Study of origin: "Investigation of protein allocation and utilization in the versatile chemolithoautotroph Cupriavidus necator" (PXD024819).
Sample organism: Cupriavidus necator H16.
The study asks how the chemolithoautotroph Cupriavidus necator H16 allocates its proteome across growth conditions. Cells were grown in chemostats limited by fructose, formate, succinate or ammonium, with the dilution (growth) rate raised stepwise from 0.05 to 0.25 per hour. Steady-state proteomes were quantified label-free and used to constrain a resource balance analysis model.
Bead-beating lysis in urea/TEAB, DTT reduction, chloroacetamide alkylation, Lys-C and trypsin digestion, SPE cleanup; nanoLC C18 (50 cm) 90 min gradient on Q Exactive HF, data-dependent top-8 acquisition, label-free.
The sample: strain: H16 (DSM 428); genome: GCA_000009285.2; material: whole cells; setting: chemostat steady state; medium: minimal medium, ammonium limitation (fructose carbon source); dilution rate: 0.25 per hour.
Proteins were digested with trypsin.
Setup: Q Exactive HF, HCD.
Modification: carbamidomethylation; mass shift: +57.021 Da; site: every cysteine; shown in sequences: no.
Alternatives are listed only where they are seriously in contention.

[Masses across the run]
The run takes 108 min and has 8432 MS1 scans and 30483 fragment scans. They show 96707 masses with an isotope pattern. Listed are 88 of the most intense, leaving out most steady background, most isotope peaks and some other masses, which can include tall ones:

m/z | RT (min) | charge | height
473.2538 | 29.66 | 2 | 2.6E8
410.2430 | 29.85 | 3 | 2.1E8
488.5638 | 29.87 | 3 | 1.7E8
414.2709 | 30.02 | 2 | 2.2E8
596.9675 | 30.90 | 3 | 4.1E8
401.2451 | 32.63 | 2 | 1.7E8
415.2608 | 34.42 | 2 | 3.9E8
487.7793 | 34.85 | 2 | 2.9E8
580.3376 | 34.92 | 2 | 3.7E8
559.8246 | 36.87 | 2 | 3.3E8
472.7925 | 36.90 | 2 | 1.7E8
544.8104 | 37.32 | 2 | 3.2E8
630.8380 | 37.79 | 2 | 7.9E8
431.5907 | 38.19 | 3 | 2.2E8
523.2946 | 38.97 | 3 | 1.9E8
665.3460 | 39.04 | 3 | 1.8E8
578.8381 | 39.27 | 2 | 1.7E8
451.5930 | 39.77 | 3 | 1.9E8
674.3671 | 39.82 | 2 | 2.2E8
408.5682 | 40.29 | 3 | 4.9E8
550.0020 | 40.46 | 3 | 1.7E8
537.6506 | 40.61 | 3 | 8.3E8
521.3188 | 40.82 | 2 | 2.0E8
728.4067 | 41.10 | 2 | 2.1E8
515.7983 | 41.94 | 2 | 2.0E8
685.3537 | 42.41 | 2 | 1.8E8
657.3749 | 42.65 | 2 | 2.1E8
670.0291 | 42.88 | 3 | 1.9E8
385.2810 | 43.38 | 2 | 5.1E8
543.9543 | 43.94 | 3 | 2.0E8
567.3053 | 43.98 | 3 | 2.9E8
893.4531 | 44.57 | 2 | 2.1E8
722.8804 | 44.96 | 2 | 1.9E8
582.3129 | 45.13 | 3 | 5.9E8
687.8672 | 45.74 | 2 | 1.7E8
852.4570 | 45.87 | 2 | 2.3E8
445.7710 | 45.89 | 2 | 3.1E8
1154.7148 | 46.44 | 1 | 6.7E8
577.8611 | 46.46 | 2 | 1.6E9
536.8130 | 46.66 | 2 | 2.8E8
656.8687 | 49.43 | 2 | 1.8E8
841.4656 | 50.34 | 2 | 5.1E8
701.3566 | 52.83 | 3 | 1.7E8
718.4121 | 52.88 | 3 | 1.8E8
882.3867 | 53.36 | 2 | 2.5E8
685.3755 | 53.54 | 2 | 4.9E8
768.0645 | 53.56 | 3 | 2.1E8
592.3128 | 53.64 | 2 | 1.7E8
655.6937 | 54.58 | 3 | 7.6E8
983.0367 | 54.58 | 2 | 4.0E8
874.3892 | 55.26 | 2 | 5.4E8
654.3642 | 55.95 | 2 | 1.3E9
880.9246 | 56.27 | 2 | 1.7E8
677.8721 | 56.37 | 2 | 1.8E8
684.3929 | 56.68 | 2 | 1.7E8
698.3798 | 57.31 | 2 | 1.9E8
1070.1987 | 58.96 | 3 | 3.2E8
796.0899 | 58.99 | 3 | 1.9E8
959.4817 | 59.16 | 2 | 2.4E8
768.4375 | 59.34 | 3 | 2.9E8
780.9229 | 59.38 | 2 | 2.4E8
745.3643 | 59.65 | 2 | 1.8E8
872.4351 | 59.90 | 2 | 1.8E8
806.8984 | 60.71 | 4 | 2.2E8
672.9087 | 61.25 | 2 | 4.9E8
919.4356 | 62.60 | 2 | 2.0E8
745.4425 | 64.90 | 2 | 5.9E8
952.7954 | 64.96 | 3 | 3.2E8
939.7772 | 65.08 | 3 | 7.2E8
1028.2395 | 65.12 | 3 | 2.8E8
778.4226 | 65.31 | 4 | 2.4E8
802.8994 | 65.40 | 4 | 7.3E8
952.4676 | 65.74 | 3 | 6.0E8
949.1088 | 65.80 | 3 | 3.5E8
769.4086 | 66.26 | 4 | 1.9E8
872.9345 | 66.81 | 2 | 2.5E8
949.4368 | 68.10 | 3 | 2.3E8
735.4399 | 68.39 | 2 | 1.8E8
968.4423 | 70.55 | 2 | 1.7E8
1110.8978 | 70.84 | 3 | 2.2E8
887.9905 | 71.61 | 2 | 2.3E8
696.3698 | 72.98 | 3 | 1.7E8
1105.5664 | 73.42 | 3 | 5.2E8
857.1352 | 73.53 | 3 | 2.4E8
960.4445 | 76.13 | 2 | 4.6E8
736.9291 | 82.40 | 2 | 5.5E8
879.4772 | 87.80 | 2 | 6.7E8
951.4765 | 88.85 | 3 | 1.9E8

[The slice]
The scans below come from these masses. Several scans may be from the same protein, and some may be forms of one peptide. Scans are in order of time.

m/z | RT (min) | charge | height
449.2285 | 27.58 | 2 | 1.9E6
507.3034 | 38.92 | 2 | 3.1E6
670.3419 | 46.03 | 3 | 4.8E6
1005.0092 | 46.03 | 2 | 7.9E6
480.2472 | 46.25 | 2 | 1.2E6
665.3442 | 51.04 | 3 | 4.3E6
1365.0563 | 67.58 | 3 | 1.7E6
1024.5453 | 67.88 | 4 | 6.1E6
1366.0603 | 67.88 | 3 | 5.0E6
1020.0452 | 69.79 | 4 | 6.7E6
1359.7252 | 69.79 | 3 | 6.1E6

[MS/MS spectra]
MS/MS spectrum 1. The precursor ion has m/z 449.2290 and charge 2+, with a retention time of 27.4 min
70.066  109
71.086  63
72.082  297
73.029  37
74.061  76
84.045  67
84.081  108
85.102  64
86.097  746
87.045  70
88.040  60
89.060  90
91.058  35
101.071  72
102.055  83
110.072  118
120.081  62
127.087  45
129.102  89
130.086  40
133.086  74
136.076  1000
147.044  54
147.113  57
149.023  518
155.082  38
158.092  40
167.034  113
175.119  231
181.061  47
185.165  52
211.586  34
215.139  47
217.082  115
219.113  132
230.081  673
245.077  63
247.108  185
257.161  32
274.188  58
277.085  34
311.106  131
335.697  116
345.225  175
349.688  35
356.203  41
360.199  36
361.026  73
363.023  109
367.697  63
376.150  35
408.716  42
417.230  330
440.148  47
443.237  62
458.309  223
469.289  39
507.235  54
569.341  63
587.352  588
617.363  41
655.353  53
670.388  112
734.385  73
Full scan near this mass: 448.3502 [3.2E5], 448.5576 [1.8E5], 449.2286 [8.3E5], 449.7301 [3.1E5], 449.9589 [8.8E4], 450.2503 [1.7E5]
Assigned peaks:
y1 +R	175.119
y2 +V	274.188
y3 +A	345.225
y4 +L	458.309
y5 +E	587.352
y6 +M[+15.9949]	734.385
y6^2	367.697
b2 +YM[+15.9949]	311.106
b3 +E	440.148
y1-NH3	158.092
y2-NH3	257.161
y5-H2O	569.341
y6-CH4SO	670.388
y6-CH4SO^2	335.697
b2-CH4SO	247.108
b3-CH4SO	376.150
prec-CH4SO^2	417.230
internal M[+15.9949]E	277.085
imm. V	72.082
imm. E-H2O	84.045
imm. L/I	86.097
imm. E	102.055
imm. Y	136.076
Peptide call: YM[+15.9949]ELAVR, probability 99%
Source protein: Aspartokinase (lysC, Q0KCA5)

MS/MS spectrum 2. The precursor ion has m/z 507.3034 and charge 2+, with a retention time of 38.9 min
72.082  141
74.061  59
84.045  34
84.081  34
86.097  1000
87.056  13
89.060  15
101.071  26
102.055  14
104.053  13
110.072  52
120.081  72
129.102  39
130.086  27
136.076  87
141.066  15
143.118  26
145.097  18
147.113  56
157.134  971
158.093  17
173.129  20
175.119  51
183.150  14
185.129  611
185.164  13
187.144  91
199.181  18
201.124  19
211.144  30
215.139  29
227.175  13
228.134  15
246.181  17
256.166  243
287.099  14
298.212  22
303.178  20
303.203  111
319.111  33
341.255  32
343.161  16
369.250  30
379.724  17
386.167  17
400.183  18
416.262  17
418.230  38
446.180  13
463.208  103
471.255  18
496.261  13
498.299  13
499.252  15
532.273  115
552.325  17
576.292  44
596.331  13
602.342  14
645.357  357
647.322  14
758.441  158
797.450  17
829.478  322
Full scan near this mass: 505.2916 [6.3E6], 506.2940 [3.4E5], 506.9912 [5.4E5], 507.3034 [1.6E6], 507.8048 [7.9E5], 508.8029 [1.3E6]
Assigned peaks:
y1 +K	147.113
y2 +V	246.181
y3 +G	303.203
y4 +D	418.230
y5 +N	532.273
y6 +L	645.357
y7 +I	758.441
y7^2	379.724
y8 +A	829.478
b2 +AL	185.129
b3 +A	256.166
b4 +I	369.250
y1-H2O	129.102
y1-NH3	130.086
a2	157.134
a4	341.255
prec-H2O^2	498.299
internal IL-CO	199.181
internal IL	227.175
internal LN	228.134
internal NDG	287.099
internal LAI	298.212
internal LND	343.161
internal NDGV	386.167
internal LNDG	400.183
imm. V	72.082
imm. K-NH3	84.081
imm. L/I	86.097
imm. N	87.056
Peptide call: ALAILNDGVK, probability 99%
Source protein: Aspartokinase (lysC, Q0KCA5)

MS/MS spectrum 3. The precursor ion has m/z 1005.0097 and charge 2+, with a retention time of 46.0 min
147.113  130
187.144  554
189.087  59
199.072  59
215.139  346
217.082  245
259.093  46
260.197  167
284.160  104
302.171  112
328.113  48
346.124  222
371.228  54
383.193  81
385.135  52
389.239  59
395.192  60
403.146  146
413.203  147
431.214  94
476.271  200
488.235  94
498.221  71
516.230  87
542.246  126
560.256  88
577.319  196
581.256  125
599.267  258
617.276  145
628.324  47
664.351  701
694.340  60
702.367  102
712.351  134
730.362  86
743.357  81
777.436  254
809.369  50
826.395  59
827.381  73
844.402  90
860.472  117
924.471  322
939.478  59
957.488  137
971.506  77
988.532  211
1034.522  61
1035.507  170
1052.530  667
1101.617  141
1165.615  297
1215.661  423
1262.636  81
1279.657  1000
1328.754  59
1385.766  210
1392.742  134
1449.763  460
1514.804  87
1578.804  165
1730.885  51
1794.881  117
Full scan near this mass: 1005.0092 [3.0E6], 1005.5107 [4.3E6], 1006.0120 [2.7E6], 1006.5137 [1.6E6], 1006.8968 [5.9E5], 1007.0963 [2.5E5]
Assigned peaks:
y1 +K	147.113
y2 +I	260.197
y3 +E	389.239
y4 +S	476.271
y5 +T	577.319
y6 +S	664.351
y7 +I	777.436
y8 +M[+15.9949]	924.471
y9 +Q	1052.530
y10 +I	1165.615
y11 +N	1279.657
y12 +I	1392.742
y13 +G	1449.763
y14 +E	1578.804
y16 +SE	1794.881
b2 +TL	215.139
b3 +S	302.171
b4 +E	431.214
b5 +E	560.256
b6 +G	617.276
b7 +I	730.362
b8 +N	844.402
b9 +I	957.488
y3-H2O	371.228
y8-CH4SO	860.472
y9-CH4SO	988.532
y9-H2O	1034.522
y9-NH3	1035.507
y10-CH4SO	1101.617
y11-CH4SO	1215.661
y11-NH3	1262.636
y13-CH4SO	1385.766
y14-CH4SO	1514.804
y16-CH4SO	1730.885
b3-H2O	284.160
b4-H2O	413.203
b5-H2O	542.246
b6-H2O	599.267
b7-H2O	712.351
b8-H2O	826.395
b8-NH3	827.381
b9-H2O	939.478
a2	187.144
a7	702.367
internal ST	189.087
internal SE-H2O	199.072
internal SE	217.082
internal EE	259.093
internal SEE-H2O	328.113
internal SEE	346.124
internal SEEG	403.146
Peptide call: TLSEEGINIQM[+15.9949]ISTSEIK, probability 99%
Source protein: Aspartokinase (lysC, Q0KCA5)

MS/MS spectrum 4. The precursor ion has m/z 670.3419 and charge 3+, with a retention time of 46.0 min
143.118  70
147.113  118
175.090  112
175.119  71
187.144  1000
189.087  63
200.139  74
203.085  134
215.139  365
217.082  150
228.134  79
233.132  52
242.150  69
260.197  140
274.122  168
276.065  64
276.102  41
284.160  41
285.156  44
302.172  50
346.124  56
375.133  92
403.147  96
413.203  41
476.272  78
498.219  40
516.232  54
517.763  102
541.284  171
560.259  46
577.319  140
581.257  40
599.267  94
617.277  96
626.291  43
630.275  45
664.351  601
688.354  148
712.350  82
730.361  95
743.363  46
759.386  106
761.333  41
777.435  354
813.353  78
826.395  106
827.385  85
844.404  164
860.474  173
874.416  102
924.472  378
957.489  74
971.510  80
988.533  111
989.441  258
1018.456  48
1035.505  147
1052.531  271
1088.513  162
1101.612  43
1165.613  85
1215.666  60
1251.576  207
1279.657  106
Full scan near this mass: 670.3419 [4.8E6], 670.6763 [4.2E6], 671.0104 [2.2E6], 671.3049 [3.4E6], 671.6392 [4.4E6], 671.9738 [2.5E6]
The same neutral mass as scan 3, at another charge and at about the same time. Recurring here: that scan's y4, y5, y6, y7, y8, y9, y10 and y11.
Assigned peaks:
y1 +K	147.113
y2 +I	260.197
y4 +SE	476.272
y5 +T	577.319
y6 +S	664.351
y7 +I	777.435
y8 +M[+15.9949]	924.472
y9 +Q	1052.531
y10 +I	1165.613
y11 +N	1279.657
b2 +TL	215.139
b3 +S	302.172
b5 +EE	560.259
b6 +G	617.277
b7 +I	730.361
b8 +N	844.404
b9 +I	957.489
y8-CH4SO	860.474
y9-CH4SO	988.533
y9-NH3	1035.505
y9-H2O^2	517.763
y10-CH4SO	1101.612
y11-CH4SO	1215.666
y12-NH3^2	688.354
b3-H2O	284.160
b4-H2O	413.203
b6-H2O	599.267
b7-H2O	712.350
b8-H2O	826.395
b8-NH3	827.385
a2	187.144
internal ST	189.087
internal IN-CO	200.139
internal SE	217.082
internal IN	228.134
internal IQ	242.150
internal QM[+15.9949]	276.102
internal GIN	285.156
internal SEE	346.124
internal SEEG	403.147
Peptide call: TLSEEGINIQM[+15.9949]ISTSEIK, probability 99%
Source protein: Aspartokinase (lysC, Q0KCA5)

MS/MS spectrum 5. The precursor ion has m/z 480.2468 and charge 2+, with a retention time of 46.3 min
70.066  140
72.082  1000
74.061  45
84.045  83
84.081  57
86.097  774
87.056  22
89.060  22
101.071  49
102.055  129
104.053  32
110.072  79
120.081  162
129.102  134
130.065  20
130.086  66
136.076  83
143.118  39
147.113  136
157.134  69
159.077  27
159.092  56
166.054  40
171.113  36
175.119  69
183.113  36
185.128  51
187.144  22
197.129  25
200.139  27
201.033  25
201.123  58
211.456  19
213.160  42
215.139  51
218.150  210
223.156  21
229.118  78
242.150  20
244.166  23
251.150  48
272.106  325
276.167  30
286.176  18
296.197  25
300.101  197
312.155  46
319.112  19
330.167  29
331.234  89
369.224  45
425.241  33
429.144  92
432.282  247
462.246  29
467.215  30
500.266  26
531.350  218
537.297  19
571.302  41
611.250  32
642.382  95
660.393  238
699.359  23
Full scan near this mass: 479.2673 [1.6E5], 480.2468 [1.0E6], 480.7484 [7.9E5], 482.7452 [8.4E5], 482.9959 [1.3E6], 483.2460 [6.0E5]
Assigned peaks: no assignments
Peptide call: unidentified

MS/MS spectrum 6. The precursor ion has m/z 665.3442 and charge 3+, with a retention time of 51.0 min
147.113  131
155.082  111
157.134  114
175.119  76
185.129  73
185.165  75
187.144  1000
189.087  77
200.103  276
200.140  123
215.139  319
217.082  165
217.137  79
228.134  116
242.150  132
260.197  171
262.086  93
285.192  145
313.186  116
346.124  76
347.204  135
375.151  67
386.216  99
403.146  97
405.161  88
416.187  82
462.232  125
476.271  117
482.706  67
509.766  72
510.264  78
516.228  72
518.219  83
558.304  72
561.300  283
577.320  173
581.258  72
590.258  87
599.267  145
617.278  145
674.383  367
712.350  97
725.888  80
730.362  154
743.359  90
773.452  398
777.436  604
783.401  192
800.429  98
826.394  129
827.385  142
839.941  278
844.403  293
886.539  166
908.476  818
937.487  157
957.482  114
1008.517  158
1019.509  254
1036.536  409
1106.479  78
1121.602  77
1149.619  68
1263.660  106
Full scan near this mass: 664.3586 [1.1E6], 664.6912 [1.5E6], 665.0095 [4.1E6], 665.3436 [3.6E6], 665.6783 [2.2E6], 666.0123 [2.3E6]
Assigned peaks:
y1 +K	147.113
y2 +I	260.197
y4 +SE	476.271
y5 +T	577.320
y7 +IS	777.436
y8 +M	908.476
y9 +Q	1036.536
y10 +I	1149.619
y11 +N	1263.660
b2 +TL	215.139
b6	617.278
b7 +I	730.362
b8 +N	844.403
b9 +I	957.482
y9-NH3	1019.509
y9-H2O^2	509.766
y17-H2O^2	937.487
b6-H2O	599.267
b7-H2O	712.350
b8-H2O	826.394
b8-NH3	827.385
a2	187.144
internal ST	189.087
internal IN-CO	200.140
internal SE	217.082
internal IN	228.134
internal IQ	242.150
internal SEE	346.124
internal SEEG	403.146
internal STSE	405.161
y9-H2O^2+i	510.264
Peptide call: TLSEEGINIQMISTSEIK selected as M+1, probability 99%
Source protein: Aspartokinase (lysC, Q0KCA5)

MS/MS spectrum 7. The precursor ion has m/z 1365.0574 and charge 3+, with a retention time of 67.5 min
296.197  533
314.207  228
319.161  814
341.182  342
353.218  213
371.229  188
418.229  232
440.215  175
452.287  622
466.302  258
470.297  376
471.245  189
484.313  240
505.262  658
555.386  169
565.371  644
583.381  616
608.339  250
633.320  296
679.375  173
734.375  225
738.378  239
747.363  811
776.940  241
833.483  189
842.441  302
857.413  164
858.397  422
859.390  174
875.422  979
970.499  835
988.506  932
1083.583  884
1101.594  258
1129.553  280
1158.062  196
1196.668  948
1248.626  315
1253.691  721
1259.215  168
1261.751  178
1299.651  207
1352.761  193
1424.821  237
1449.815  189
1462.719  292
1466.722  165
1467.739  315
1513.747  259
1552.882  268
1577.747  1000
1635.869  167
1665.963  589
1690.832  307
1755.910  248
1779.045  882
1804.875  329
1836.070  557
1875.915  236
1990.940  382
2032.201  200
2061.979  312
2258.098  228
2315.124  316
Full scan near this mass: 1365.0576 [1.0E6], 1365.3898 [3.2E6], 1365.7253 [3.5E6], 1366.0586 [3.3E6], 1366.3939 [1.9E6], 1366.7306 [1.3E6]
Assigned peaks:
y3 +DGK	319.161
y4 +V	418.229
y5 +S	505.262
y6 +Q	633.320
y7 +N	747.363
y8 +Q	875.422
y9 +I	988.506
y10 +I	1101.594
y11 +M[+15.9949]	1248.626
y13 +VD	1462.719
y14 +D	1577.747
y15 +I	1690.832
y16 +N	1804.875
y17 +A	1875.915
y18 +D	1990.940
y19 +A	2061.979
y21 +PV	2258.098
y21^2	1129.553
y22 +G	2315.124
y22^2	1158.062
b3 +ITV	314.207
b5 +LG	484.313
b6 +V	583.381
b13	1261.751
b14 +Y	1424.821
b15 +Q	1552.882
b15^2	776.940
b16 +I	1665.963
b16^2	833.483
b17 +L	1779.045
b18 +G	1836.070
b20 +PV	2032.201
y8-H2O	857.413
y8-NH3	858.397
y9-H2O	970.499
y10-H2O	1083.583
y12-CH4SO	1299.651
y14-CH4SO	1513.747
b3-H2O	296.197
b5-H2O	466.302
b6-H2O	565.371
a6	555.386
internal PDK	341.182
internal TVLG	371.229
internal PDKPGI	608.339
Peptide call: ITVLGVPDKPGIAYQILGPVADANIDVDM[+15.9949]IIQNQSVDGK, probability 99%
Source protein: Aspartokinase (lysC, Q0KCA5)

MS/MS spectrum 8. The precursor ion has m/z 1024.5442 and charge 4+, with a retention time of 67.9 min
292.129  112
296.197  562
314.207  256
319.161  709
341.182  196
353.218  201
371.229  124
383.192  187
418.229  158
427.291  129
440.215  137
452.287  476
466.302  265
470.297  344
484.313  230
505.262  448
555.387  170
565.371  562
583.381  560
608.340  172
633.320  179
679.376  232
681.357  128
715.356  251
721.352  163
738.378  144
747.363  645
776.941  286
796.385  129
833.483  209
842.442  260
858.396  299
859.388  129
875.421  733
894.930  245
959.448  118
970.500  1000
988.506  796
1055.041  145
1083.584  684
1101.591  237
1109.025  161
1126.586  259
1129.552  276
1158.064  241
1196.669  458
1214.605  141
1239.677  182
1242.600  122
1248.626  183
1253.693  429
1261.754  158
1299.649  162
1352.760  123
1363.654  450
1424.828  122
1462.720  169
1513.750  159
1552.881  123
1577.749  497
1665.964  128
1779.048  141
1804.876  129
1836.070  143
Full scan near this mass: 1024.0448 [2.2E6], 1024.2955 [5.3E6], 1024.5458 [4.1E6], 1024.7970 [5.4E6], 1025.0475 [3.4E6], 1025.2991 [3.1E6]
Assigned peaks:
y3 +DGK	319.161
y4 +V	418.229
y5 +S	505.262
y6 +Q	633.320
y7 +N	747.363
y8 +Q	875.421
y9 +I	988.506
y10 +I	1101.591
y11 +M[+15.9949]	1248.626
y12 +D	1363.654
y13 +V	1462.720
y14 +D	1577.749
y16 +NI	1804.876
y21^2	1129.552
y22^2 +G	1158.064
y23^2 +L	1214.605
b3 +ITV	314.207
b4 +L	427.291
b5 +G	484.313
b6 +V	583.381
b13	1261.754
b14 +Y	1424.828
b15 +Q	1552.881
b15^2	776.941
b16 +I	1665.964
b16^2	833.483
b17 +L	1779.048
b18 +G	1836.070
y8-NH3	858.396
y9-H2O	970.500
y10-H2O	1083.584
y12-CH4SO	1299.649
y14-CH4SO	1513.750
b3-H2O	296.197
b5-H2O	466.302
b6-H2O	565.371
a6	555.387
internal YQ	292.129
internal PDK	341.182
internal TVLG	371.229
internal PVAD	383.192
internal PDKPGI	608.340
Peptide call: ITVLGVPDKPGIAYQILGPVADANIDVDM[+15.9949]IIQNQSVDGK selected as M+2, probability 99%
Source protein: Aspartokinase (lysC, Q0KCA5)

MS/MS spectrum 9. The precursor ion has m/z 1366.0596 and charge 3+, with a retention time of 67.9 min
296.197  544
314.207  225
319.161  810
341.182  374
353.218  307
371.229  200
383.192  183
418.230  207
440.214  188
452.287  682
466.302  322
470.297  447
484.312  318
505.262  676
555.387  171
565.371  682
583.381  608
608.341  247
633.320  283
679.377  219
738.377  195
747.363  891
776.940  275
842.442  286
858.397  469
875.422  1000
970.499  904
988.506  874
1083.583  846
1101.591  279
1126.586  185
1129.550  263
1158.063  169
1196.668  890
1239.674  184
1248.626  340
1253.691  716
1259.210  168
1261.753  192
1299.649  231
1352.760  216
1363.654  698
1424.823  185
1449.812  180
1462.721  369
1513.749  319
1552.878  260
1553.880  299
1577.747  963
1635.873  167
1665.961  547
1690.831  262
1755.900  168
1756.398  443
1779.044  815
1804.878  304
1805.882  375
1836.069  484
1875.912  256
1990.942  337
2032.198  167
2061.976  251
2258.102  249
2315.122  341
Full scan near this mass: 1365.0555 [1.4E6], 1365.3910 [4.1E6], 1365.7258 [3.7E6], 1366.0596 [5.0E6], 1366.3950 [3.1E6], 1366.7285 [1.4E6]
Assigned peaks:
y3 +DGK	319.161
y4 +V	418.230
y5 +S	505.262
y6 +Q	633.320
y7 +N	747.363
y8 +Q	875.422
y9 +I	988.506
y10 +I	1101.591
y11 +M[+15.9949]	1248.626
y12 +D	1363.654
y13 +V	1462.721
y14 +D	1577.747
y15 +I	1690.831
y16 +N	1804.878
y17 +A	1875.912
y18 +D	1990.942
y19 +A	2061.976
y21 +PV	2258.102
y21^2	1129.550
y22 +G	2315.122
y22^2	1158.063
y33^2	1755.900
b3 +ITV	314.207
b5 +LG	484.312
b6 +V	583.381
b13	1261.753
b14 +Y	1424.823
b15 +Q	1552.878
b15^2	776.940
b16 +I	1665.961
b17 +L	1779.044
b18 +G	1836.069
b20 +PV	2032.198
y8-NH3	858.397
y9-H2O	970.499
y10-H2O	1083.583
y12-CH4SO	1299.649
y14-CH4SO	1513.749
b3-H2O	296.197
b5-H2O	466.302
b6-H2O	565.371
a6	555.387
internal PDK	341.182
internal TVLG	371.229
internal PVAD	383.192
internal PDKPGI	608.341
b15+i	1553.880
y33^2+i	1756.398
y16+i	1805.882
Peptide call: ITVLGVPDKPGIAYQILGPVADANIDVDM[+15.9949]IIQNQSVDGK selected as M+3, probability 99%
Source protein: Aspartokinase (lysC, Q0KCA5)

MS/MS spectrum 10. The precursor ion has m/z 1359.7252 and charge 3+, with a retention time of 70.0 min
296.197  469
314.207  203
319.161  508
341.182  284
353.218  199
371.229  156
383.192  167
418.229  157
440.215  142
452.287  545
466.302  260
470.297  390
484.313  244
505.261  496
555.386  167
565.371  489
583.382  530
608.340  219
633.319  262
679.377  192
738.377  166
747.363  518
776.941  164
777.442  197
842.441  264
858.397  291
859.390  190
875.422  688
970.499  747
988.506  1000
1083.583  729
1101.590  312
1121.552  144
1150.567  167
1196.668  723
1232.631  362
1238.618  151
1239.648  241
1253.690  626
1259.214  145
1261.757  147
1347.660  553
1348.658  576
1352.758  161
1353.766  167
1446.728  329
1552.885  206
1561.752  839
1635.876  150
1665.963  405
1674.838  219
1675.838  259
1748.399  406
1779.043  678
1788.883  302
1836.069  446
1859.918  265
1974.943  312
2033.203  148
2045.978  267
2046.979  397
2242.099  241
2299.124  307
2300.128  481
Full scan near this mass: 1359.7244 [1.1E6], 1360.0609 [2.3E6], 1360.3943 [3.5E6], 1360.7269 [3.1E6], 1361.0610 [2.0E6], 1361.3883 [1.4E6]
Relative to scan 7, the neutral mass is about 16.00 Da lighter. Shared peaks include scan 7's y3, y4, y5, y6, y7, y8, y9 and y10. Shifted by that mass: scan 7's y11 to 1232.631, y13 to 1446.728, y14 to 1561.752, y15 to 1674.838, y16 to 1788.883.
Assigned peaks:
y3 +DGK	319.161
y4 +V	418.229
y5 +S	505.261
y6 +Q	633.319
y7 +N	747.363
y8 +Q	875.422
y9 +I	988.506
y10 +I	1101.590
y11 +M	1232.631
y12 +D	1347.660
y13 +V	1446.728
y14 +D	1561.752
y15 +I	1674.838
y16 +N	1788.883
y17 +A	1859.918
y18 +D	1974.943
y19 +A	2045.978
y21 +PV	2242.099
y21^2	1121.552
y22 +G	2299.124
b3 +ITV	314.207
b5 +LG	484.313
b6 +V	583.382
b13	1261.757
b15 +YQ	1552.885
b15^2	776.941
b16 +I	1665.963
b17 +L	1779.043
b18 +G	1836.069
y8-NH3	858.397
y9-H2O	970.499
y10-H2O	1083.583
b3-H2O	296.197
b5-H2O	466.302
b6-H2O	565.371
a6	555.386
internal PDK	341.182
internal TVLG	371.229
internal PVAD	383.192
internal PDKPGI	608.340
b15^2+i	777.442
y12+i	1348.658
y15+i	1675.838
y19+i	2046.979
y22+i	2300.128
Peptide call: ITVLGVPDKPGIAYQILGPVADANIDVDMIIQNQSVDGK, probability 99%
Source protein: Aspartokinase (lysC, Q0KCA5)

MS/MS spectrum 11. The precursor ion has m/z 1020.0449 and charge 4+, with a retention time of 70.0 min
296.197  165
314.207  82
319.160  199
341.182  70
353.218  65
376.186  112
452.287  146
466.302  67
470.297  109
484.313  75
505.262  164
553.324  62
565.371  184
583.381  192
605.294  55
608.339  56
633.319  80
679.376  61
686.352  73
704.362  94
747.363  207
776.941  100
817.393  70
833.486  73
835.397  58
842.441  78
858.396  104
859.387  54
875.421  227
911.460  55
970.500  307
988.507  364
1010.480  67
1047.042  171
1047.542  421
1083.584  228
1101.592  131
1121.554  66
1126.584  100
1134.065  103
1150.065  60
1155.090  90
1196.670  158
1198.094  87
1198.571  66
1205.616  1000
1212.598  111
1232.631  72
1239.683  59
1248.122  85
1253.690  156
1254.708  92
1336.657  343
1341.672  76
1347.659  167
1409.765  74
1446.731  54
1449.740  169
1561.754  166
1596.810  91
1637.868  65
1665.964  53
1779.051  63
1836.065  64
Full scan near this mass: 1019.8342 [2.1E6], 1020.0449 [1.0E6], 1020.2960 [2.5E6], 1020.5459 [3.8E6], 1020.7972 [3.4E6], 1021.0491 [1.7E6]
Same neutral mass as scan 10, in a different charge state and at about the same time. Recurring here: that scan's y8, y9, y10, y11, y12, y13, y14 and y21^2.
Assigned peaks:
y3 +DGK	319.160
y5 +SV	505.262
y6 +Q	633.319
y7 +N	747.363
y8 +Q	875.421
y9 +I	988.507
y10 +I	1101.592
y11 +M	1232.631
y12 +D	1347.659
y13 +V	1446.731
y14 +D	1561.754
y21^2	1121.554
y22^2 +G	1150.065
b3 +ITV	314.207
b5 +LG	484.313
b6 +V	583.381
b15^2	776.941
b16 +I	1665.964
b16^2	833.486
b17 +L	1779.051
b18 +G	1836.065
y8-NH3	858.396
y9-H2O	970.500
y10-H2O	1083.584
y23-NH3^2	1198.094
b3-H2O	296.197
b5-H2O	466.302
b6-H2O	565.371
internal PDK	341.182
internal PDKPGI	608.339
Peptide call: ITVLGVPDKPGIAYQILGPVADANIDVDMIIQNQSVDGK, probability 90%
Source protein: Aspartokinase (lysC, Q0KCA5)

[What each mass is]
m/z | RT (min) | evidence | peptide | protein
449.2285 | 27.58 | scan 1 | YM[+15.9949]ELAVR | lysC
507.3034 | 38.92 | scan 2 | ALAILNDGVK | lysC
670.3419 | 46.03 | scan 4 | TLSEEGINIQM[+15.9949]ISTSEIK | lysC
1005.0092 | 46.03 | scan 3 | TLSEEGINIQM[+15.9949]ISTSEIK | lysC
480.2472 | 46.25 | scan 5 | not assigned | -
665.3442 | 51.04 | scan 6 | TLSEEGINIQMISTSEIK selected as M+1 | lysC
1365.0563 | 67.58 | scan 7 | ITVLGVPDKPGIAYQILGPVADANIDVDM[+15.9949]IIQNQSVDGK | lysC
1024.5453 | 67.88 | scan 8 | ITVLGVPDKPGIAYQILGPVADANIDVDM[+15.9949]IIQNQSVDGK selected as M+2 | lysC
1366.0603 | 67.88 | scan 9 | ITVLGVPDKPGIAYQILGPVADANIDVDM[+15.9949]IIQNQSVDGK selected as M+3 | lysC
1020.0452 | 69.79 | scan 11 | ITVLGVPDKPGIAYQILGPVADANIDVDMIIQNQSVDGK | lysC
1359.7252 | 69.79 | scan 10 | ITVLGVPDKPGIAYQILGPVADANIDVDMIIQNQSVDGK | lysC

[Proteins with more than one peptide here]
- Scans 1, 2, 3, 4, 6, 7, 8, 9, 10 and 11: 4 peptides of Aspartokinase (lysC, Q0KCA5). These scans cover residues 274-312, 327-336, 373-390 and 399-405 of its 416 residues.